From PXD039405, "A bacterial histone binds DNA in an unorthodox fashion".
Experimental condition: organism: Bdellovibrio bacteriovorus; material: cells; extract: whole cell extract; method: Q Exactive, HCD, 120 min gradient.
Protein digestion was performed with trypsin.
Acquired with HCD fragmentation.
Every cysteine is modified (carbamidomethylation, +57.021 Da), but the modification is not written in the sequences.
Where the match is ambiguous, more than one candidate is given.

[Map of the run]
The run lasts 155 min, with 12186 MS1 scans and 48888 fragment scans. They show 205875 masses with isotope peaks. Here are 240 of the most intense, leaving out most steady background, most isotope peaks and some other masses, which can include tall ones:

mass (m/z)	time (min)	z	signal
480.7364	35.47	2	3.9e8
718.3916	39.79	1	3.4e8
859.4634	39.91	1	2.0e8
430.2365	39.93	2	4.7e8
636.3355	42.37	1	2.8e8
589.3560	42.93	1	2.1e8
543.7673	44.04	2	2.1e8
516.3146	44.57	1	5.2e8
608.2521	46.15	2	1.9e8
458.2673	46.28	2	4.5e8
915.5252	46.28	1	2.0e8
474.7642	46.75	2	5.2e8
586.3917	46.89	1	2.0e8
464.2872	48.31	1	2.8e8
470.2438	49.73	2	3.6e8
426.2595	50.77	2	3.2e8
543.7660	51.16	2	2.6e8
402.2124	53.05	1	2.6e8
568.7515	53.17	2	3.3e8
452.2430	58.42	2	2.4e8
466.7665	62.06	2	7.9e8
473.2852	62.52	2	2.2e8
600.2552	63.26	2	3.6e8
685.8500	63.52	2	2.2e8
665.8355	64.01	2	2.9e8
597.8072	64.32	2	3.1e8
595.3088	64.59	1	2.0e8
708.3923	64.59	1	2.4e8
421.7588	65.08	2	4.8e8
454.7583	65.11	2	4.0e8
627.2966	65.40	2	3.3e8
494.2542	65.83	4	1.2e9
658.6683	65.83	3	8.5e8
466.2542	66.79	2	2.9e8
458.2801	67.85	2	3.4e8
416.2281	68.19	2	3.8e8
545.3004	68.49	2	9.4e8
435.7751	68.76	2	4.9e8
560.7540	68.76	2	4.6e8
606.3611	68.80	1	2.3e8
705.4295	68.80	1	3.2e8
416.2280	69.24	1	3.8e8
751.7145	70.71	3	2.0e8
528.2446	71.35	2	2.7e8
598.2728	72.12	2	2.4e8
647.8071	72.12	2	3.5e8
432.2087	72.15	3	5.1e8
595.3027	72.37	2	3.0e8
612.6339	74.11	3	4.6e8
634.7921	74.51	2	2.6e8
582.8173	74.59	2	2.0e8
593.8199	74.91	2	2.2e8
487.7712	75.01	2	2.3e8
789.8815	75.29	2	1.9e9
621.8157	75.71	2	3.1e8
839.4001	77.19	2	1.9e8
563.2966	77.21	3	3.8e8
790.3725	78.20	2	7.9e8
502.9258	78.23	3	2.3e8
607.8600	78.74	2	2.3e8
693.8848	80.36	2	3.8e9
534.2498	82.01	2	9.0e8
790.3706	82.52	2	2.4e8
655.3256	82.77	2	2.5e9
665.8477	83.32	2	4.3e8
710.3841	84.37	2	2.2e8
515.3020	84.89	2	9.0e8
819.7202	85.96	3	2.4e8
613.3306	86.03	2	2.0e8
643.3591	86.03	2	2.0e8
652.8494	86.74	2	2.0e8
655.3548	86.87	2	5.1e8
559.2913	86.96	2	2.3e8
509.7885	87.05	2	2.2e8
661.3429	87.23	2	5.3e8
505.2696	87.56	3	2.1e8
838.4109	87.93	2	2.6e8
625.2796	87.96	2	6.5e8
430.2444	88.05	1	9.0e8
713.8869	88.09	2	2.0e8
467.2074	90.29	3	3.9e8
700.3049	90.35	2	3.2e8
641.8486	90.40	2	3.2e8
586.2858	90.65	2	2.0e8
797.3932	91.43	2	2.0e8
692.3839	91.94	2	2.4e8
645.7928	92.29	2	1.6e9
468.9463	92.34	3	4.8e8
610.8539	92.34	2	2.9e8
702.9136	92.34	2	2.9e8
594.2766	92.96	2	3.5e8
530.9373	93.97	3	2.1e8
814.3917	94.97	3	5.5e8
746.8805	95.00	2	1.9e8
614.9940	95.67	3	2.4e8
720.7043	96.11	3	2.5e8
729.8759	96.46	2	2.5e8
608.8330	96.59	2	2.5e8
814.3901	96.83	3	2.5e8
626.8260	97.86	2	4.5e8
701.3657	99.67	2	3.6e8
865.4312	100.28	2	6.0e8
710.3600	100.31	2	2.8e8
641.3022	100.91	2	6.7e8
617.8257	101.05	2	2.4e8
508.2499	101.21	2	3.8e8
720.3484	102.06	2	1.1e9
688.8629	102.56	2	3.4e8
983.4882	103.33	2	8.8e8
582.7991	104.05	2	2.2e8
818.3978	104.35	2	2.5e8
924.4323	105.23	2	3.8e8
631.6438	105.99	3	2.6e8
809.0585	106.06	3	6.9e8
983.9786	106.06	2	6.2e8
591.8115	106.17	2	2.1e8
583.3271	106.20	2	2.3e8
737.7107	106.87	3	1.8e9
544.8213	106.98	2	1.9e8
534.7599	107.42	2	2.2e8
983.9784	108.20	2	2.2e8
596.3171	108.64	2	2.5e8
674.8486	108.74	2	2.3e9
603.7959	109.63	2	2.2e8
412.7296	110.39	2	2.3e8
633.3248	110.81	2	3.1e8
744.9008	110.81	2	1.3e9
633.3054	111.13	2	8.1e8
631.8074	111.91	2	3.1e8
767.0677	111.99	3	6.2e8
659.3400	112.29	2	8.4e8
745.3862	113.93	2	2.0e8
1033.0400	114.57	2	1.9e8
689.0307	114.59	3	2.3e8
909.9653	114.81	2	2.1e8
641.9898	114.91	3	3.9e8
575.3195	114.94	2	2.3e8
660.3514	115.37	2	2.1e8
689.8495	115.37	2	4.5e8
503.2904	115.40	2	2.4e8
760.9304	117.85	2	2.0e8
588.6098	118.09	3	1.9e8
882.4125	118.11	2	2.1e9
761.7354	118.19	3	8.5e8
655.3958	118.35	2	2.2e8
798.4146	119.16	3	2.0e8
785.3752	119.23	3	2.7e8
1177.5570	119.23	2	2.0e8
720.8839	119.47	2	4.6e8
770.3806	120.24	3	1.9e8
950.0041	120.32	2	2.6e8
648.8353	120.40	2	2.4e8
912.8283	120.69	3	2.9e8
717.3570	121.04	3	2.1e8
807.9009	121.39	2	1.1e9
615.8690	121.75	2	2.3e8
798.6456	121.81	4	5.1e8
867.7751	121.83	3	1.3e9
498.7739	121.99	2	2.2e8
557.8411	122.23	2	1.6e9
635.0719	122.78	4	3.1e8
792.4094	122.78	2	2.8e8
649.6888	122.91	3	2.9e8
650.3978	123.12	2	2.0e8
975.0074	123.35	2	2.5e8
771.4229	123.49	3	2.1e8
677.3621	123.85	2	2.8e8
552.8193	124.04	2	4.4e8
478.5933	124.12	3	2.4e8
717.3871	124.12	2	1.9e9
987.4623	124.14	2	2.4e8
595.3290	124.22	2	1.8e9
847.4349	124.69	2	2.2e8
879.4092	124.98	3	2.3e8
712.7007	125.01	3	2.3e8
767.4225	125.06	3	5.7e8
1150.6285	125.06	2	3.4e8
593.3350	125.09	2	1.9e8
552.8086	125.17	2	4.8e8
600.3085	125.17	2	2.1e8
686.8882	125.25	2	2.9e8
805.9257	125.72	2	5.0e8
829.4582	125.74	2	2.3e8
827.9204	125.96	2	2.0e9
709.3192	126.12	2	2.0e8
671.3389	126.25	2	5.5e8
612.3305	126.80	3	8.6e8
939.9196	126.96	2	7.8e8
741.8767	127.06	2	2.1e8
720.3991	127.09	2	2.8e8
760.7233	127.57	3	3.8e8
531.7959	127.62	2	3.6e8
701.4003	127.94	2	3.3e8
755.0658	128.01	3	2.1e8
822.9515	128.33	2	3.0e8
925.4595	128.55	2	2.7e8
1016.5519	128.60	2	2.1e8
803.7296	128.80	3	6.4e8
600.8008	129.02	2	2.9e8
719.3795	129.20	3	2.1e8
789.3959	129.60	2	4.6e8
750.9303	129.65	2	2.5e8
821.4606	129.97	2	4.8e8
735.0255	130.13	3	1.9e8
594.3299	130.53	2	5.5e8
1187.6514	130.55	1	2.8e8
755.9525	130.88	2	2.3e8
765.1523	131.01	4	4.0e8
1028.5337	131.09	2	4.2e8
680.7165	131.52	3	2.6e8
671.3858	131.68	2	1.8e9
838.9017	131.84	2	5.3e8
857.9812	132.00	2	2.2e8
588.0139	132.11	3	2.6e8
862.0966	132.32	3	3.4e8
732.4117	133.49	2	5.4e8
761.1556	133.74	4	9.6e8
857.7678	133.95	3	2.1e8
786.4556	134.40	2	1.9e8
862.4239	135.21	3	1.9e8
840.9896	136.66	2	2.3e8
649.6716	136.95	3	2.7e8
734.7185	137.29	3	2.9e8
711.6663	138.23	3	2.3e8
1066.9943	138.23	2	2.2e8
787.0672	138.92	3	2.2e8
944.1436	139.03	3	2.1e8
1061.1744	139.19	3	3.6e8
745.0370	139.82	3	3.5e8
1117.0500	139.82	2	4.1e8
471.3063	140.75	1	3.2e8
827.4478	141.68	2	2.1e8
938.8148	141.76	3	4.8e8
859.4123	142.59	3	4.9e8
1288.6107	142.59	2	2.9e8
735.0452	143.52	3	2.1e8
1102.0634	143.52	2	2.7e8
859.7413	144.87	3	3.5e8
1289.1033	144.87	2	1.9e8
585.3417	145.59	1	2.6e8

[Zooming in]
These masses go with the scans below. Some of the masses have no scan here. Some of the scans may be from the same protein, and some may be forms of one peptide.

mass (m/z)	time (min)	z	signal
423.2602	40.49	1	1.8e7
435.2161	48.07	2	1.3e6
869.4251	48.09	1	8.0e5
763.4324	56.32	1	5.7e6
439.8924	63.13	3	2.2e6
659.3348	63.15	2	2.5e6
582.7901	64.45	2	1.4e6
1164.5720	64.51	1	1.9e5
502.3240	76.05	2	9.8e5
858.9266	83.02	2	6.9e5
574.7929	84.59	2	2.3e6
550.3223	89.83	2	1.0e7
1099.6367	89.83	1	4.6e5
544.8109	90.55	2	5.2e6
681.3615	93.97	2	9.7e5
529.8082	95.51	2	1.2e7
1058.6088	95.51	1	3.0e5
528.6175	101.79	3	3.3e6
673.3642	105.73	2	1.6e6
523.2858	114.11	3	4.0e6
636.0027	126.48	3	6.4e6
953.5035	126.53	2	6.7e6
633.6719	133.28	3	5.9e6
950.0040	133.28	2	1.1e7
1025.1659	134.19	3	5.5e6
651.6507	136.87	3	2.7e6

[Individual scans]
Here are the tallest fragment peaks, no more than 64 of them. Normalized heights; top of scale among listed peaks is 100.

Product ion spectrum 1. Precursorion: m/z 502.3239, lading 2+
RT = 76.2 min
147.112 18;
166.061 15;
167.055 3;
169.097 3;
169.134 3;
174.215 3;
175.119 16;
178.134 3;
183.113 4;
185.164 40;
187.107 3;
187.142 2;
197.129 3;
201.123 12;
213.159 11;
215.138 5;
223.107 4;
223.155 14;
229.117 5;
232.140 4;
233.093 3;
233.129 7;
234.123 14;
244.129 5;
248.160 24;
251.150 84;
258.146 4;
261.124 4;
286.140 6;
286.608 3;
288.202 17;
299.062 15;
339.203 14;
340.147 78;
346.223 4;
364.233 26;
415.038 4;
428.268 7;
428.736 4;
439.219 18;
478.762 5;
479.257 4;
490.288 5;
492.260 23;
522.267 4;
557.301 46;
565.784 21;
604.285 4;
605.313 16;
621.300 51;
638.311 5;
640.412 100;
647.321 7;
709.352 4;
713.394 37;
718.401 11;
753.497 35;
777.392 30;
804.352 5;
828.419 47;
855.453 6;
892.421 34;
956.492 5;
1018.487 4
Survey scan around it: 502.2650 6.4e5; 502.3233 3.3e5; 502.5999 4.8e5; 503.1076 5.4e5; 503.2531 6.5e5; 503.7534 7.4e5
Leading candidate: LHIPVVVAR
How sure: good, 85%
Runners-up: none in contention
Protein: Imidazole glycerol phosphate synthase subunit HisH (hisH, P60597)
Peak annotations:
175.119: y1
223.155: a2
251.150: b2
346.223: b3-H2O
364.233: b3
640.412: y6
753.497: y7
Probable co-eluting peptide: VLYSSTHLDLETK (3+), giving y1 147.112, b2 213.159, y2 248.160, y4 490.288, y5 605.313, y6 718.401, y7 855.453

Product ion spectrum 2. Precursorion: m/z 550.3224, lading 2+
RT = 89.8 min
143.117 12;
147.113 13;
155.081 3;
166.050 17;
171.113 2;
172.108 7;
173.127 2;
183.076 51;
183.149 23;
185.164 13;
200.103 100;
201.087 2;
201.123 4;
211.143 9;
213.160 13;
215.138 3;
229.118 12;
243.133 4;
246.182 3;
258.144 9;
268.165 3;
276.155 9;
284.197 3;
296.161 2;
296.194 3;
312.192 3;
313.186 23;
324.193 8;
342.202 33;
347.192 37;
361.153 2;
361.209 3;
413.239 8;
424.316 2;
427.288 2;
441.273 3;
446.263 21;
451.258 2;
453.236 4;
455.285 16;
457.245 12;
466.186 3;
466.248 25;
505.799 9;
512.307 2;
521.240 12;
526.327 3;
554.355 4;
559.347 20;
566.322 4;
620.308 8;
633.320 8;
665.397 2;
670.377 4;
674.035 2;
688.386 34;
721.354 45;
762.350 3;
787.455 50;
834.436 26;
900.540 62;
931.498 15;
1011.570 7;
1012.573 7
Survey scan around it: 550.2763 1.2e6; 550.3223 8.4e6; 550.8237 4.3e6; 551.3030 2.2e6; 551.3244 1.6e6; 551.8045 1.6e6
Leading candidate: AQLVELVAEK
How sure: firm, 99%
Runners-up: none in contention
Protein: DNA-binding protein HU-alpha (HU-2) (hua, Q6MLB0)
Peak annotations:
143.117: int VA-CO
147.113: y1
171.113: int VA
172.108: a2
183.076: b2-NH3
185.164: int LV-CO
200.103: b2
201.087: int AE
201.123: int VE-CO
213.160: int LV
215.138: int EL-CO
229.118: int VE
243.133: int EL
258.144: y2-H2O
276.155: y2
284.197: int LVA
296.161: b3-NH3
313.186: b3
324.193: int LVE-H2O
342.202: int LVE
347.192: y3
413.239: int ELVA
441.273: int VELV
446.263: y4
455.285: int LVEL
505.799: y9-H2O++
559.347: y5
670.377: y6-H2O
688.386: y6
787.455: y7
900.540: y8
1011.570: y9-NH3
1012.573: y9-NH3 M+1

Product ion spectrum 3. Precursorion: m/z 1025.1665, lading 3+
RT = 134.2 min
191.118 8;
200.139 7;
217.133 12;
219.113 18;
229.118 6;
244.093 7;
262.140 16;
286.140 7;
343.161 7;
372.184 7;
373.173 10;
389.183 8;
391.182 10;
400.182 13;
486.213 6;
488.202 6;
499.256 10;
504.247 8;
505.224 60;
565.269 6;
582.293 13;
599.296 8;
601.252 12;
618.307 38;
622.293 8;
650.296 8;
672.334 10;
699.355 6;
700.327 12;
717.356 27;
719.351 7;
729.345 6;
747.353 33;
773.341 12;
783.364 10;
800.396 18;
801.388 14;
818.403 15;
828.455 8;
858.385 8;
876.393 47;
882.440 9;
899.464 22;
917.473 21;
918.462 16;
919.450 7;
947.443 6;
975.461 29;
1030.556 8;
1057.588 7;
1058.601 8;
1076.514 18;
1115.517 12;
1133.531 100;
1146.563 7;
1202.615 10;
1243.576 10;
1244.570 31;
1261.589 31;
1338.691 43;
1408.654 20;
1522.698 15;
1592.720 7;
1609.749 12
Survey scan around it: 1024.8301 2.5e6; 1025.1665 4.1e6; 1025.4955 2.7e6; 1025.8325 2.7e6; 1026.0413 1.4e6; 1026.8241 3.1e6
Leading candidate: no peptide assigned

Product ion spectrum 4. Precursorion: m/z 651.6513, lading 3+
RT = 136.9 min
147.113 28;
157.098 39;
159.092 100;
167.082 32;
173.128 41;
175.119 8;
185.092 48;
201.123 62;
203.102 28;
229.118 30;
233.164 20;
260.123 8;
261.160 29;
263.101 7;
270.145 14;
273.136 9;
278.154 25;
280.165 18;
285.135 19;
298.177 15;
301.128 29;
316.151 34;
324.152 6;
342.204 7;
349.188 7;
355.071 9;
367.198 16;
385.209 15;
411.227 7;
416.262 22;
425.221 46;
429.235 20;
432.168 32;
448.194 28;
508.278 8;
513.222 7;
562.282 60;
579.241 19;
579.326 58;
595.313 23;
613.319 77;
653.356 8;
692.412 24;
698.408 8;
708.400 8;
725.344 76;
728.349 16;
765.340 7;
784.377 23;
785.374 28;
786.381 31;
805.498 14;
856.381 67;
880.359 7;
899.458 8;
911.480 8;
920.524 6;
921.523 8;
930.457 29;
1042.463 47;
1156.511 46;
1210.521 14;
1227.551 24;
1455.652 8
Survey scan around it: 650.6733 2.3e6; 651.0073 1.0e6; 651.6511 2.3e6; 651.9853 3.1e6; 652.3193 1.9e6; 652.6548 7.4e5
Leading candidate: PSLSLDLANWMYHFMK
How sure: firm, 99%
Runners-up: none in contention
Protein: D-amino acid dehydrogenase (dadA, Q6MQY0)
Peak annotations:
147.113: y1
157.098: a2
159.092: immonium W
167.082: b2-H2O
173.128: int SL-CO
185.092: b2
201.123: int SL
229.118: int LD
273.136: int NW-CO
278.154: y2
280.165: b3-H2O
285.135: int HF
298.177: b3
301.128: int NW
316.151: int SLD
342.204: int LDL
367.198: b4-H2O
385.209: b4
425.221: y3
429.235: int LSLD
432.168: int NWM
448.194: int YHF
513.222: y7-NH3++
562.282: y4
579.241: int MYHF
595.313: b6-H2O
613.319: b6
708.400: b7-H2O
725.344: y5
856.381: y6
911.480: b9
1042.463: y7
1156.511: y8
1210.521: y9-NH3
1227.551: y9
1455.652: y11

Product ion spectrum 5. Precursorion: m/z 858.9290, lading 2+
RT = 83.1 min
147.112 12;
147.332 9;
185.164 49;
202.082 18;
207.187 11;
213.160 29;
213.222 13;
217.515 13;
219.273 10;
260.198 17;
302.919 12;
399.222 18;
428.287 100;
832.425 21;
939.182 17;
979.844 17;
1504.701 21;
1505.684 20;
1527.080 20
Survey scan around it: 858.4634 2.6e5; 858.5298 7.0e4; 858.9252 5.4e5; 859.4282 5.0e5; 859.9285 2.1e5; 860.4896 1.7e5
Leading candidate: VLNSDDIQQM(ox)EPALK
How sure: good, 90%
Runners-up: none in contention
Protein: D-amino acid dehydrogenase (dadA, Q6MQY0)
Peak annotations:
147.112: y1
185.164: a2
202.082: int NS
213.160: b2
260.198: y2
428.287: y4
832.425: y7
1504.701: y13

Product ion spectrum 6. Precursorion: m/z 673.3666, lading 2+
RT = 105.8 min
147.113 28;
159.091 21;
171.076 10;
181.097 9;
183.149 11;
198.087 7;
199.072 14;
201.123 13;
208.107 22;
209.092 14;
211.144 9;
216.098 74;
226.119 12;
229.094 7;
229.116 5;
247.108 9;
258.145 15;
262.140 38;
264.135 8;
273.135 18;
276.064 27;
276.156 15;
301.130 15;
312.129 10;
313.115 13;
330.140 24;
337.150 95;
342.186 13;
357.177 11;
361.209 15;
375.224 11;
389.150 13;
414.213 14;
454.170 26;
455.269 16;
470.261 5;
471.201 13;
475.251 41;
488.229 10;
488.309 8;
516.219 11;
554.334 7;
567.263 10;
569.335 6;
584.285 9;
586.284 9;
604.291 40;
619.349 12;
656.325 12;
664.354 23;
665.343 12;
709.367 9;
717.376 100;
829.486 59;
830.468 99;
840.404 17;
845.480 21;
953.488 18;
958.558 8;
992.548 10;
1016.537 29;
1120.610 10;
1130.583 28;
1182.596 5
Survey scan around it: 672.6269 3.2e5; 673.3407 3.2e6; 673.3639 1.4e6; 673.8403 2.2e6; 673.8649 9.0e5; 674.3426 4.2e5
Leading candidate: QPQYPIMLVEK
How sure: good, 90%
Runners-up: none in contention
Protein: D-amino acid dehydrogenase (dadA, Q6MQY0)
Peak annotations:
147.113: y1
208.107: b2-H2O
209.092: b2-NH3
226.119: b2
258.145: y2-H2O
276.156: y2
337.150: b3-NH3
342.186: int PIM
375.224: y3
455.269: int PIML
488.309: y4
554.334: int PIMLV
619.349: y5
664.354: precursor-H2O++
709.367: b6-H2O
829.486: y7
840.404: b7-H2O
953.488: b8-H2O
992.548: y8
1120.610: y9
1182.596: b10-NH3
Probable co-eluting peptide: TNNWLLENVDK (2+), giving b2 216.098, y2 262.140, b3 330.140, y3 361.209, y4 475.251, b4 516.219, y5 604.291, y6 717.376, y7 830.468, y8 1016.537, y9 1130.583

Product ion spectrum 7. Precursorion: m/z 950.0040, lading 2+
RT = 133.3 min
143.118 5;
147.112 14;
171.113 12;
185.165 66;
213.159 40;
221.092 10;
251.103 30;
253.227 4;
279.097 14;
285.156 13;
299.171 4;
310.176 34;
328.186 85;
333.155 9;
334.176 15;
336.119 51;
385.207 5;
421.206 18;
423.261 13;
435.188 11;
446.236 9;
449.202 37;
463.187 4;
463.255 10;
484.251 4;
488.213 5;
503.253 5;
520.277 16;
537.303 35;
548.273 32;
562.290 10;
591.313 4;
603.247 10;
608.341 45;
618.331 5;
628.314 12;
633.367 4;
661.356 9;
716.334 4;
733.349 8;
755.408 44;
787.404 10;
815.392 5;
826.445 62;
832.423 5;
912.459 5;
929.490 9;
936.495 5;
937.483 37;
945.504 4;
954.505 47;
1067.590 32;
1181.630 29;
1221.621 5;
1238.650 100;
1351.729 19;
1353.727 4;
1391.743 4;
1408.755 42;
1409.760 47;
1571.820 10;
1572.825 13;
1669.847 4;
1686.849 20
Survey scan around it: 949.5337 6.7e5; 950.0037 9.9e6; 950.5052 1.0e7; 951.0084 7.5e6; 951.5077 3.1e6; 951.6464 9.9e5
Leading candidate: IVDYGLGNIQAFANLYK
How sure: firm, 99%
Runners-up: none in contention
Protein: Imidazole glycerol phosphate synthase subunit HisH (hisH, P60597)
Peak annotations:
143.118: int GL-CO
147.112: y1
171.113: int GL
185.165: a2
213.159: b2
221.092: int YG
251.103: int DY-CO
279.097: int DY
285.156: int LGN
299.171: int ANL
310.176: y2
328.186: b3
333.155: int FAN
334.176: int YGL
336.119: int DYG
423.261: y3
435.188: int VDYG
446.236: int FANL
449.202: int DYGL
520.277: y4-NH3
537.303: y4
548.273: b5
591.313: y10++
608.341: y5
661.356: b6
755.408: y6
815.392: b8-NH3
826.445: y7
832.423: b8
937.483: y8-NH3
945.504: b9
954.505: y8
1067.590: y9
1181.630: y10
1221.621: y11-NH3
1238.650: y11
1351.729: y12
1391.743: y13-NH3
1408.755: y13
1409.760: y13 M+1
1571.820: y14
1572.825: y14 M+1
1686.849: y15

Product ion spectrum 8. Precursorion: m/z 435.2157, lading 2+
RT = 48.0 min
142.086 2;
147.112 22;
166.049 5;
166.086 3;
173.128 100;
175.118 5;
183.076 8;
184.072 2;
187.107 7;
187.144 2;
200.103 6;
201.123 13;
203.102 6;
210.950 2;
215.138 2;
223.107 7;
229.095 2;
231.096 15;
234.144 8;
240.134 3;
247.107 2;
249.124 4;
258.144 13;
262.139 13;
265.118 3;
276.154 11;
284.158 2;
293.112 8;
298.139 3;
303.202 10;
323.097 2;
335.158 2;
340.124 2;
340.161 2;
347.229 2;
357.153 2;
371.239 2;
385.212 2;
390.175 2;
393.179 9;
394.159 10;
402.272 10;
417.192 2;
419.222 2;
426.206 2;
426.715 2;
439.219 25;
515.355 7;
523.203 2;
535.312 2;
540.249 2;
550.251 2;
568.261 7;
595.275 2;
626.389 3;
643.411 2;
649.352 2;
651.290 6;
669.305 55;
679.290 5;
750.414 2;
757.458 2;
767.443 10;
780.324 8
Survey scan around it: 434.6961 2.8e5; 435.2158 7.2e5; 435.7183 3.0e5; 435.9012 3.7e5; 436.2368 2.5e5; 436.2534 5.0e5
Leading candidate: SLTEYEK
How sure: firm, 99%
Runners-up: none in contention
Protein: D-amino acid dehydrogenase (dadA, Q6MQY0)
Peak annotations:
147.112: y1
173.128: a2
187.144: int LT-CO
201.123: b2
203.102: int TE-CO
215.138: int LT
231.096: int TE
258.144: y2-H2O
265.118: int EY-CO
276.154: y2
284.158: b3-H2O
293.112: int EY
335.158: y5++
394.159: int TEY
426.206: precursor-H2O++
439.219: y3
523.203: int TEYE
550.251: y4-H2O
568.261: y4
651.290: y5-H2O
669.305: y5

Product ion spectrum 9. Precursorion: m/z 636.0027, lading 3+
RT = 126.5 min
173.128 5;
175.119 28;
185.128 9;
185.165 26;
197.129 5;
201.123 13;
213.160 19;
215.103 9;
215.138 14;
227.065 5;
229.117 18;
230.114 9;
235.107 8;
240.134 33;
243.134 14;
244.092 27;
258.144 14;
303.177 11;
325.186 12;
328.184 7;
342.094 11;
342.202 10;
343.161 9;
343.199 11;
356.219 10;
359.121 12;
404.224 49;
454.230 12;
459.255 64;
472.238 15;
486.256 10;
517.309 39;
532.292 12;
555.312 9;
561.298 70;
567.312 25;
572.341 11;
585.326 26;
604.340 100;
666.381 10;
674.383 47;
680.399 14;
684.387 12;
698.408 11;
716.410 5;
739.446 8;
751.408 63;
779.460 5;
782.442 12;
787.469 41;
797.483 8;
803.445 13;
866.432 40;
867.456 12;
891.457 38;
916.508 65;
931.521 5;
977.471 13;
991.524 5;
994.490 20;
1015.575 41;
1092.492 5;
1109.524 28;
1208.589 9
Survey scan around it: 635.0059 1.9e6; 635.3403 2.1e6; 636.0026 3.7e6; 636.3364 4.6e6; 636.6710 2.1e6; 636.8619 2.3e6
Leading candidate: IAGTLELVDQDFSITQR
How sure: good, 95%
Runners-up: none in contention
Protein: D-amino acid dehydrogenase (dadA, Q6MQY0)
Peak annotations:
175.119: y1
185.128: b2
230.114: int AGT
303.177: y2
325.186: b4-H2O
328.184: int LVD
343.161: int VDQ
343.199: b4
356.219: int LEL
359.121: int DQD
404.224: y3
517.309: y4
567.312: b6-H2O
585.326: b6
604.340: y5
680.399: b7-H2O
698.408: b7
751.408: y6
779.460: b8-H2O
797.483: b8
866.432: y7
977.471: y8-NH3
994.490: y8
1092.492: y9-NH3
1109.524: y9
1208.589: y10
Probable co-eluting peptide: DLLQSALPM(ox)LR (2+), giving b2 229.117, b3 342.202, y4 532.292, y6 716.410, y7 803.445

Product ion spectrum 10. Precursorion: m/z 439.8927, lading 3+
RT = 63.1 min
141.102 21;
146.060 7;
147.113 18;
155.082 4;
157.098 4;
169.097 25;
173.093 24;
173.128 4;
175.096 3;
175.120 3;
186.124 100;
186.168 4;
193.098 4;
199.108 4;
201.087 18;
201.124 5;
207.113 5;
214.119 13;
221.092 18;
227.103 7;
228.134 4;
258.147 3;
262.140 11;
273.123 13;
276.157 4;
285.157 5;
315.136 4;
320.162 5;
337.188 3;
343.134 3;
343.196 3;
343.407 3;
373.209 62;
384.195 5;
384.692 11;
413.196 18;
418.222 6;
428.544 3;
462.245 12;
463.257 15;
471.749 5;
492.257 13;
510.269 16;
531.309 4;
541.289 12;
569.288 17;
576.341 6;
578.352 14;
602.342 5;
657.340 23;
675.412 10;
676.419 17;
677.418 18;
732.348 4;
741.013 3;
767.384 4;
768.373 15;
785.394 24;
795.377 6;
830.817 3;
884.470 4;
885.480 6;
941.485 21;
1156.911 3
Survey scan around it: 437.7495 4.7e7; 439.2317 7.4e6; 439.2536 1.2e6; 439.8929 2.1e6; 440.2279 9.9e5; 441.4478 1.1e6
Leading candidate: NVYGVQFHPEK
How sure: firm, 99%
Runners-up: none in contention
Protein: Imidazole glycerol phosphate synthase subunit HisH (hisH, P60597)
Peak annotations:
147.113: y1
157.098: int GV
186.124: a2
193.098: int YG-CO
199.108: int PE-CO
214.119: b2
221.092: int YG
227.103: int PE
228.134: int VQ
258.147: y2-H2O
276.157: y2
285.157: int GVQ
320.162: y5-H2O++
373.209: y3
384.195: y6-H2O++
384.692: y6-NH3++
413.196: int QFH
462.245: y8-H2O++
492.257: y4-H2O
510.269: y4
657.340: y5
767.384: y6-H2O
768.373: y6-NH3
785.394: y6
884.470: y7
941.485: y8

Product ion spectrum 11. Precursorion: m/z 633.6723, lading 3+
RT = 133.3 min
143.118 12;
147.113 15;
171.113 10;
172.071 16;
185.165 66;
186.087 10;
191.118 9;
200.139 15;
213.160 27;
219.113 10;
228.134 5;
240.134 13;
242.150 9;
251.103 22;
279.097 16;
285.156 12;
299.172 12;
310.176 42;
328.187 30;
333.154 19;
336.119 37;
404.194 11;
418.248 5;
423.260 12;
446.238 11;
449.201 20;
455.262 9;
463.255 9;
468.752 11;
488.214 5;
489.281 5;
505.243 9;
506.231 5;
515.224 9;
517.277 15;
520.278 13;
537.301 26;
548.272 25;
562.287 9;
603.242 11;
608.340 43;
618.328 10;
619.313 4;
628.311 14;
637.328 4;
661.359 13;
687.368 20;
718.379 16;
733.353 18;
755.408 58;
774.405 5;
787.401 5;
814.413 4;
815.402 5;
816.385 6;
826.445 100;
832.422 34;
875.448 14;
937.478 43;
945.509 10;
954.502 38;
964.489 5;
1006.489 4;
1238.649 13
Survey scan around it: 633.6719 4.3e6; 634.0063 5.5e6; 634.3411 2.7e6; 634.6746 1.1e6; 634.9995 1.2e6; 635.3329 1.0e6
Same neutral mass as scan 7, at another charge and at about the same time. Recurring here: scan 7's y2, y3, y4, y5, y6, y7, y8 and y11.
Leading candidate: IVDYGLGNIQAFANLYK
How sure: firm, 99%
Runners-up: none in contention
Protein: Imidazole glycerol phosphate synthase subunit HisH (hisH, P60597)
Peak annotations:
143.118: int GL-CO
147.113: y1
171.113: int GL
172.071: int GN
185.165: a2
186.087: int AN
191.118: int AF-CO
200.139: int NI-CO
213.160: b2
219.113: int AF
228.134: int NI
242.150: int IQ
251.103: int DY-CO
279.097: int DY
285.156: int LGN
299.172: int ANL
310.176: y2
328.187: b3
333.154: int FAN
336.119: int DYG
404.194: int AFAN
423.260: y3
446.238: int FANL
449.201: int DYGL
520.278: y4-NH3
537.301: y4
548.272: b5
608.340: y5
661.359: b6
718.379: b7
755.408: y6
814.413: b8-H2O
826.445: y7
832.422: b8
937.478: y8-NH3
945.509: b9
954.502: y8
1238.649: y11

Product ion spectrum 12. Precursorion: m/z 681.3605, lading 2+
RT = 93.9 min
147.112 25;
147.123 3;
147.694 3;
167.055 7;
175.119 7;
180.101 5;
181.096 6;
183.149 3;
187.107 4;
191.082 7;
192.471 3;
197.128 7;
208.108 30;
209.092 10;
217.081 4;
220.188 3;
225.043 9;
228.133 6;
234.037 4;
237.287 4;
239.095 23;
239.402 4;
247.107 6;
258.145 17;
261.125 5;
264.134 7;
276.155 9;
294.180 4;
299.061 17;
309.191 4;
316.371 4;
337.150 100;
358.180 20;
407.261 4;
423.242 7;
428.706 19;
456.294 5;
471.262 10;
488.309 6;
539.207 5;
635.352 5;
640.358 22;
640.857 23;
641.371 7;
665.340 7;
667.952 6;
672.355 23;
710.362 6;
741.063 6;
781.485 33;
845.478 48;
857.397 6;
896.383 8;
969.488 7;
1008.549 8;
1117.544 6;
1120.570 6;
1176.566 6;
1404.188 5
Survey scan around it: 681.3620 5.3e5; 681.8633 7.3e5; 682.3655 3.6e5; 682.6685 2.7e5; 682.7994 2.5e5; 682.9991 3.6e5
Relative to scan 6, the neutral mass is about 15.99 Da heavier. Shared peaks include that scan's y1, y2 and y4. Shifted by that mass: that scan's y5 to 635.352, y7 to 845.478, y8 to 1008.549.
Leading candidate: QPQYPIM(ox)LVEK
How sure: firm, 99%
Runners-up: none in contention
Protein: D-amino acid dehydrogenase (dadA, Q6MQY0)
Peak annotations:
147.112: y1
208.108: b2-H2O
209.092: b2-NH3
258.145: y2-H2O
261.125: int YP
276.155: y2
337.150: b3-NH3
358.180: int PIM(ox)
423.242: y7++
471.262: int PIM(ox)L
488.309: y4
635.352: y5
672.355: precursor-H2O++
710.362: b6-NH3
781.485: y7-CH4SO
845.478: y7
857.397: b7-NH3
969.488: b8-H2O
1008.549: y8

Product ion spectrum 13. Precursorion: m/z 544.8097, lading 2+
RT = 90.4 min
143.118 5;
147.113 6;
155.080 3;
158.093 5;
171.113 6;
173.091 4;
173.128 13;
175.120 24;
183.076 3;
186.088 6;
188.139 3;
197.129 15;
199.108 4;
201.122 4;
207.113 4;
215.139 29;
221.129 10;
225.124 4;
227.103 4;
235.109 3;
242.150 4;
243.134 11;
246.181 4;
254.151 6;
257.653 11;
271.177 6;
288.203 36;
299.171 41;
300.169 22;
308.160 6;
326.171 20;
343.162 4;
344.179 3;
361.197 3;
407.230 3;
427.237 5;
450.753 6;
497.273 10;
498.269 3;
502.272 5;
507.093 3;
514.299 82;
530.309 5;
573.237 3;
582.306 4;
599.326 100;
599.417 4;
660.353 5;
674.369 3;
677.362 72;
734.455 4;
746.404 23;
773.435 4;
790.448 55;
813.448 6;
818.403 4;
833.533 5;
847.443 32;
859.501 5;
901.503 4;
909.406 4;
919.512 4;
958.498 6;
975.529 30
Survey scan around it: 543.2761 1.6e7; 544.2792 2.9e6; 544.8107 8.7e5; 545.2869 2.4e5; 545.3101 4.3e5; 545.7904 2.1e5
Leading candidate: LGQLYPEIR
How sure: firm, 99%
Runners-up: none in contention
Protein: D-amino acid dehydrogenase (dadA, Q6MQY0)
Peak annotations:
143.118: a2
158.093: y1-NH3
171.113: b2
175.120: y1
186.088: int GQ
199.108: int PE-CO
215.139: int EI-CO
225.124: int EI-H2O
227.103: int PE
242.150: int QL
243.134: int EI
257.653: y4++
271.177: a3
288.203: y2
299.171: b3
450.753: y7-H2O++
497.273: y4-NH3
514.299: y4
677.362: y5
790.448: y6
958.498: y8-NH3
975.529: y8

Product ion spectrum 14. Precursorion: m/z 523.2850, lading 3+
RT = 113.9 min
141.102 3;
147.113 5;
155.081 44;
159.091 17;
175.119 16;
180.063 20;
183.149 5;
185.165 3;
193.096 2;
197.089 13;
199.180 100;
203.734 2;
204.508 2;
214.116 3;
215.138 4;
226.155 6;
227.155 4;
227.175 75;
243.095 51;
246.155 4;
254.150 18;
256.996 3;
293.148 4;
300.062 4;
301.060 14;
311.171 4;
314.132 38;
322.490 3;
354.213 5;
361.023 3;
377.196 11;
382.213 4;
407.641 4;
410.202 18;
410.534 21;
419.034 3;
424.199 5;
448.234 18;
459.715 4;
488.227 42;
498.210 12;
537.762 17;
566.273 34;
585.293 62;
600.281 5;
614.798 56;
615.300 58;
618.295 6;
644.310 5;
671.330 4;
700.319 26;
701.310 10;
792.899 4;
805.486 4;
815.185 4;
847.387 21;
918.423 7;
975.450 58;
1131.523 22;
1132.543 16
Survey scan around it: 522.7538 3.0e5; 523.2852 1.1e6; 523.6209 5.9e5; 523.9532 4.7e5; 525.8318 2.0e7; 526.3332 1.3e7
Leading candidate: IILPGVGAFDHAMAR
How sure: firm, 99%
Runners-up: none in contention
Protein: Imidazole glycerol phosphate synthase subunit HisH (hisH, P60597)
Peak annotations:
155.081: int PG
175.119: y1
199.180: a2
227.175: b2
246.155: y2
254.150: int PGV
293.148: y5++
311.171: int PGVG
377.196: y3
410.202: y12+++
410.534: y12+++ M+1
424.199: y7++
448.234: y4
459.715: y8++
488.227: y9++
537.762: y10++
566.273: y11++
585.293: y5
614.798: y12++
615.300: y12++ M+1
700.319: y6
847.387: y7
918.423: y8
975.450: y9
1131.523: y11

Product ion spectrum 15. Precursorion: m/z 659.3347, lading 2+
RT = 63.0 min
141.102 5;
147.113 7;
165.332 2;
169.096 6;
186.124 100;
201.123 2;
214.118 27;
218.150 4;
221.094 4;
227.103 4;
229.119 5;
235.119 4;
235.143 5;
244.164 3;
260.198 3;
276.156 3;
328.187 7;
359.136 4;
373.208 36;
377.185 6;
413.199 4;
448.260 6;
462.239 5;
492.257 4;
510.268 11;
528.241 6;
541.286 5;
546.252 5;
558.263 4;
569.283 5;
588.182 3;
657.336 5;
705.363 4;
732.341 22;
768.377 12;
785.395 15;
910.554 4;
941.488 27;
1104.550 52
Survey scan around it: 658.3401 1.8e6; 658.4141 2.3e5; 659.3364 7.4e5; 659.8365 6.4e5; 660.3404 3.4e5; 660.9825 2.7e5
Same neutral mass as scan 10, in a different charge state and at about the same time. The peaks in common include that scan's b2, y1, y2, y3, y4, y5, y6 and y8.
Leading candidate: NVYGVQFHPEK
How sure: firm, 99%
Runners-up: none in contention
Protein: Imidazole glycerol phosphate synthase subunit HisH (hisH, P60597)
Peak annotations:
147.113: y1
186.124: a2
214.118: b2
221.094: int YG
227.103: int PE
235.119: int HP
276.156: y2
373.208: y3
377.185: b3
462.239: y8-H2O++
492.257: y4-H2O
510.268: y4
657.336: y5
785.395: y6
941.488: y8
1104.550: y9

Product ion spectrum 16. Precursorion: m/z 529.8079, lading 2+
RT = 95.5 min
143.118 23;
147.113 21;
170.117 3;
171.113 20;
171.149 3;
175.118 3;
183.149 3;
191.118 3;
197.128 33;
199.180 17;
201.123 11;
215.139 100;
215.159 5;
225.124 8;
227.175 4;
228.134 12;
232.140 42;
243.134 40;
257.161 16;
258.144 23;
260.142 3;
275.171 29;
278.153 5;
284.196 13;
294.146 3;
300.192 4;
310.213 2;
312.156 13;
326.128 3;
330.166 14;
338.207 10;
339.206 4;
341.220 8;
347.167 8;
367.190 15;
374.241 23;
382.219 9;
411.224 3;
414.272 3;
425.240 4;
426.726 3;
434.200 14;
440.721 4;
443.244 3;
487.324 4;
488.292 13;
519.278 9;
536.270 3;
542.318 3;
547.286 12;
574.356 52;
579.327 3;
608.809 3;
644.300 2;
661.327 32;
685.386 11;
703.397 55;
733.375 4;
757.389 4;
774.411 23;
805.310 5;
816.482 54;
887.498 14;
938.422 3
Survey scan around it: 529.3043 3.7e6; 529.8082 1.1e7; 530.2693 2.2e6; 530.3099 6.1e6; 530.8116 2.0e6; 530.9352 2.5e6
Leading candidate: EILESLVQK
How sure: firm, 99%
Runners-up: none in contention
Protein: Imidazole glycerol phosphate synthase subunit HisH (hisH, P60597)
Peak annotations:
147.113: y1
199.180: int IL-CO
201.123: int SL
215.139: a2
225.124: b2-H2O
227.175: int IL
228.134: int VQ
243.134: b2
257.161: y2-H2O
258.144: y2-NH3
275.171: y2
300.192: int SLV
312.156: int LES-H2O
330.166: int LES
338.207: b3-H2O
341.220: int LVQ
374.241: y3
487.324: y4
574.356: y5
703.397: y6
816.482: y7

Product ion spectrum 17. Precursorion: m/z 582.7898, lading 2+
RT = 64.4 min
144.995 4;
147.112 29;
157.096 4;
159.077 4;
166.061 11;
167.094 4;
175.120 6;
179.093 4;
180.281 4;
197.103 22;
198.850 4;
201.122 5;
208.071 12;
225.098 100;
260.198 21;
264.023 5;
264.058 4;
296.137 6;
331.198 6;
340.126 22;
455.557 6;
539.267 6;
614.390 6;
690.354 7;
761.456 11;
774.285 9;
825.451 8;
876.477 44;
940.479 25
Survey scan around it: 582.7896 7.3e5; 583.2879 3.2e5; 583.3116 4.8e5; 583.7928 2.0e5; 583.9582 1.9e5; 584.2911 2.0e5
Leading candidate: SHDFGM(ox)TLLK
How sure: firm, 99%
Runners-up: none in contention
Protein: Imidazole glycerol phosphate synthase subunit HisH (hisH, P60597)
Peak annotations:
147.112: y1
197.103: a2
225.098: b2
260.198: y2
340.126: b3
539.267: y9++
614.390: y6-CH4SO
761.456: y7-CH4SO
774.285: b7-H2O
825.451: y7
876.477: y8-CH4SO
940.479: y8

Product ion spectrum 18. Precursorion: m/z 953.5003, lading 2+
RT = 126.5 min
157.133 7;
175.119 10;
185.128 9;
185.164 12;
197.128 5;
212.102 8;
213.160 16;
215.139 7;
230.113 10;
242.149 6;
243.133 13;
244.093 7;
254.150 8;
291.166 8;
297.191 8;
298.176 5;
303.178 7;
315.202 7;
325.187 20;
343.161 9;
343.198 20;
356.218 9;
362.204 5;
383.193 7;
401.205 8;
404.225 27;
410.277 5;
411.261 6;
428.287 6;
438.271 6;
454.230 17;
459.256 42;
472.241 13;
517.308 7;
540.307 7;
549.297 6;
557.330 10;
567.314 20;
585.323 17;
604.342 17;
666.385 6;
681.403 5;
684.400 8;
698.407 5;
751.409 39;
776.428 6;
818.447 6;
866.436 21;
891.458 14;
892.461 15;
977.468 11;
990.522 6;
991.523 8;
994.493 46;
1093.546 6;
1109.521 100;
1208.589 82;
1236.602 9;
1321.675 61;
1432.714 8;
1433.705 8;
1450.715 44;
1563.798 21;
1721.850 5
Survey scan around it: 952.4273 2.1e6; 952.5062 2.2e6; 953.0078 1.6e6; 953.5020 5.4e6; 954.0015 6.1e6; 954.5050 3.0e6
The same neutral mass as scan 9, in a different charge state and at about the same time. Recurring here: that scan's y3, y4, y5, y6, y7, y8, y9 and y10.
Leading candidate: IAGTLELVDQDFSITQR
How sure: firm, 99%
Runners-up: none in contention
Protein: D-amino acid dehydrogenase (dadA, Q6MQY0)
Peak annotations:
157.133: a2
175.119: y1
185.128: b2
185.164: int LV-CO
197.128: int TL-H2O
212.102: int TQ-H2O
213.160: int LV
215.139: int TL
230.113: int TQ
242.149: b3
243.133: int LE
244.093: int DQ
303.178: y2
315.202: a4
325.187: b4-H2O
343.161: int VDQ
343.198: b4
356.218: int LEL
401.205: int GTLE
404.225: y3
438.271: b5-H2O
517.308: y4
557.330: a6
567.314: b6-H2O
585.323: b6
604.342: y5
698.407: b7
751.409: y6
866.436: y7
977.468: y8-NH3
994.493: y8
1109.521: y9
1208.589: y10
1321.675: y11
1432.714: y12-H2O
1433.705: y12-H2O M+1
1450.715: y12
1563.798: y13

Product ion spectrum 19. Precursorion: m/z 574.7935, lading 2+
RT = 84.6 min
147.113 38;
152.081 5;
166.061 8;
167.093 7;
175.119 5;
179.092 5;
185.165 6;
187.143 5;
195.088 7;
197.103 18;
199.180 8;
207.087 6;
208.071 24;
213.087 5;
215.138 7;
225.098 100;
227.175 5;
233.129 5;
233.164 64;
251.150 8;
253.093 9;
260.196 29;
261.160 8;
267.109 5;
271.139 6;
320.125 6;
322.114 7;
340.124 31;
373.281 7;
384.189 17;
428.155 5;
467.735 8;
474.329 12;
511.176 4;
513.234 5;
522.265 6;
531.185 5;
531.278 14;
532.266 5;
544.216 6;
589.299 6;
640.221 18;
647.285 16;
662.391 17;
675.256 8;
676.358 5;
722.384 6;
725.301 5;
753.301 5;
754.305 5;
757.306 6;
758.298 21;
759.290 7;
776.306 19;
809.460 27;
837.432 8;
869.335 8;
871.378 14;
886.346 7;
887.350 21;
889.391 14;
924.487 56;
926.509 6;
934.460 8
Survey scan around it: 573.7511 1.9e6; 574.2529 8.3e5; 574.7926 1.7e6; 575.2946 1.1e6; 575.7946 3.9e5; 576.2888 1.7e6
Relative to scan 17, the neutral mass is about 15.99 Da lighter. The peaks in common include that scan's b2, b3, y1 and y2. Moved by the same mass, divided by the ion's charge: scan 17's y7 to 809.460, y8 to 924.487, y9++ to 531.278.
Leading candidate: SHDFGMTLLK
How sure: firm, 99%
Runners-up: none in contention
Protein: Imidazole glycerol phosphate synthase subunit HisH (hisH, P60597)
Peak annotations:
147.113: y1
187.143: int TL-CO
197.103: a2
199.180: int LL-CO
207.087: b2-H2O
215.138: int TL
225.098: b2
227.175: int LL
253.093: int HD
260.196: y2
320.125: int DFG
322.114: b3-H2O
340.124: b3
373.281: y3
474.329: y4
522.265: y9-H2O++
531.278: y9++
544.216: b5
662.391: y6
675.256: b6
758.298: b7-H2O
776.306: b7
809.460: y7
871.378: b8-H2O
889.391: b8
924.487: y8
Probable co-eluting peptide: FLEEDEHLD (2+), giving b2 261.160, y3 384.189, y4 513.234, y6 757.306, y7 886.346

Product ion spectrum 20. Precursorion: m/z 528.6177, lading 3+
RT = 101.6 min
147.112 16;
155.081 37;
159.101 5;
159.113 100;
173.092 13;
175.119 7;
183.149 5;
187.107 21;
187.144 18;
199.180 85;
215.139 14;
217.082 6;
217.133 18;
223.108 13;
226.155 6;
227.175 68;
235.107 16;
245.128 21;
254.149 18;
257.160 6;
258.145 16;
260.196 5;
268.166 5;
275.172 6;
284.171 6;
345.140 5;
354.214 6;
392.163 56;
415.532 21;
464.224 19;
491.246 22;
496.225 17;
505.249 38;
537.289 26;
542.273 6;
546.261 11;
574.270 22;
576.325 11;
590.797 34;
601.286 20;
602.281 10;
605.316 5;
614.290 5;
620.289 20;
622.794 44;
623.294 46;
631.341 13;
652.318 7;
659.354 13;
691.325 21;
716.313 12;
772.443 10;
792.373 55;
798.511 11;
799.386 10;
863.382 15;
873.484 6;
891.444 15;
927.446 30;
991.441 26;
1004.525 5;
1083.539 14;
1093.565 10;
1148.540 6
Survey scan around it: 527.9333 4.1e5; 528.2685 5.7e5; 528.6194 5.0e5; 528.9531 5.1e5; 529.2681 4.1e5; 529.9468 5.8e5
Compared with scan 14, this peptide measures about 16.00 Da heavier. Recurring here: that scan's b2 and y1. Shifted by that mass: that scan's y4 to 464.224, y5 to 601.286, y6 to 716.313, y7 to 863.382, y9 to 991.441.
Leading candidate: IILPGVGAFDHAM(ox)AR
How sure: firm, 99%
Runners-up: none in contention
Protein: Imidazole glycerol phosphate synthase subunit HisH (hisH, P60597)
Peak annotations:
175.119: y1
199.180: a2
227.175: b2
254.149: int PGV
268.166: int LPG
415.532: y12+++
464.224: y4
496.225: y9++
537.289: y5-CH4SO
542.273: y11-CH4SO++
574.270: y11++
590.797: y12-CH4SO++
601.286: y5
622.794: y12++
623.294: y12++ M+1
652.318: y6-CH4SO
716.313: y6
799.386: y7-CH4SO
863.382: y7
927.446: y9-CH4SO
991.441: y9
1083.539: y11-CH4SO
Probable co-eluting peptide: SVPFM(ox)LVTAESEQK (3+), giving y1 147.112, b2 187.107, y2 275.172, y4 491.246, y5 620.289, y6 691.325, y7 792.373, y8 891.444, y9 1004.525

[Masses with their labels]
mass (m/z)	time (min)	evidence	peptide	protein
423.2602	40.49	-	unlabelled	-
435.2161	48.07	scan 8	SLTEYEK	dadA
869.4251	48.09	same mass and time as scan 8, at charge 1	SLTEYEK	dadA
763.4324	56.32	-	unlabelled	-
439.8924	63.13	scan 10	NVYGVQFHPEK	hisH
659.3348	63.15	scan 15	NVYGVQFHPEK	hisH
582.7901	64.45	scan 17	SHDFGM(ox)TLLK	hisH
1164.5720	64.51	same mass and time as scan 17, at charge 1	SHDFGM(ox)TLLK	hisH
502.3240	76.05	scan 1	LHIPVVVAR	hisH
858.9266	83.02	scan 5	VLNSDDIQQM(ox)EPALK	dadA
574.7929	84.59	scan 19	SHDFGMTLLK	hisH
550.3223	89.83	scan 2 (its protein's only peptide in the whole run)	AQLVELVAEK	hua (rests on one peptide)
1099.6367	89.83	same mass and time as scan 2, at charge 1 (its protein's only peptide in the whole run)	AQLVELVAEK	hua (rests on one peptide)
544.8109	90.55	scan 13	LGQLYPEIR	dadA
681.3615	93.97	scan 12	QPQYPIM(ox)LVEK	dadA
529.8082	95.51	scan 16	EILESLVQK	hisH
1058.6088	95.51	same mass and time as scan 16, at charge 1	EILESLVQK	hisH
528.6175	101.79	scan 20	IILPGVGAFDHAM(ox)AR	hisH
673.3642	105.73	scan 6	QPQYPIMLVEK	dadA
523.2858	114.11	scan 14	IILPGVGAFDHAMAR	hisH
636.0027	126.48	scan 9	IAGTLELVDQDFSITQR	dadA
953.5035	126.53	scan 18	IAGTLELVDQDFSITQR	dadA
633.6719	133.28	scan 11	IVDYGLGNIQAFANLYK	hisH
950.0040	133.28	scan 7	IVDYGLGNIQAFANLYK	hisH
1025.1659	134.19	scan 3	unlabelled	-
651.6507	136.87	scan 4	PSLSLDLANWMYHFMK	dadA

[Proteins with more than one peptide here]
- Scans 1, 7, 10, 11, 14, 15, 16, 17, 19 and 20: 6 peptides of Imidazole glycerol phosphate synthase subunit HisH (hisH, P60597). These scans cover residues 4-20, 22-30, 41-55, 63-71 and 179-199 of its 204 residues.
- Scans 4, 5, 6, 8, 9, 12, 13 and 18: 6 peptides of D-amino acid dehydrogenase (dadA, Q6MQY0). These scans cover residues 83-98, 119-134, 169-183, 286-296 and 309-325 of its 415 residues.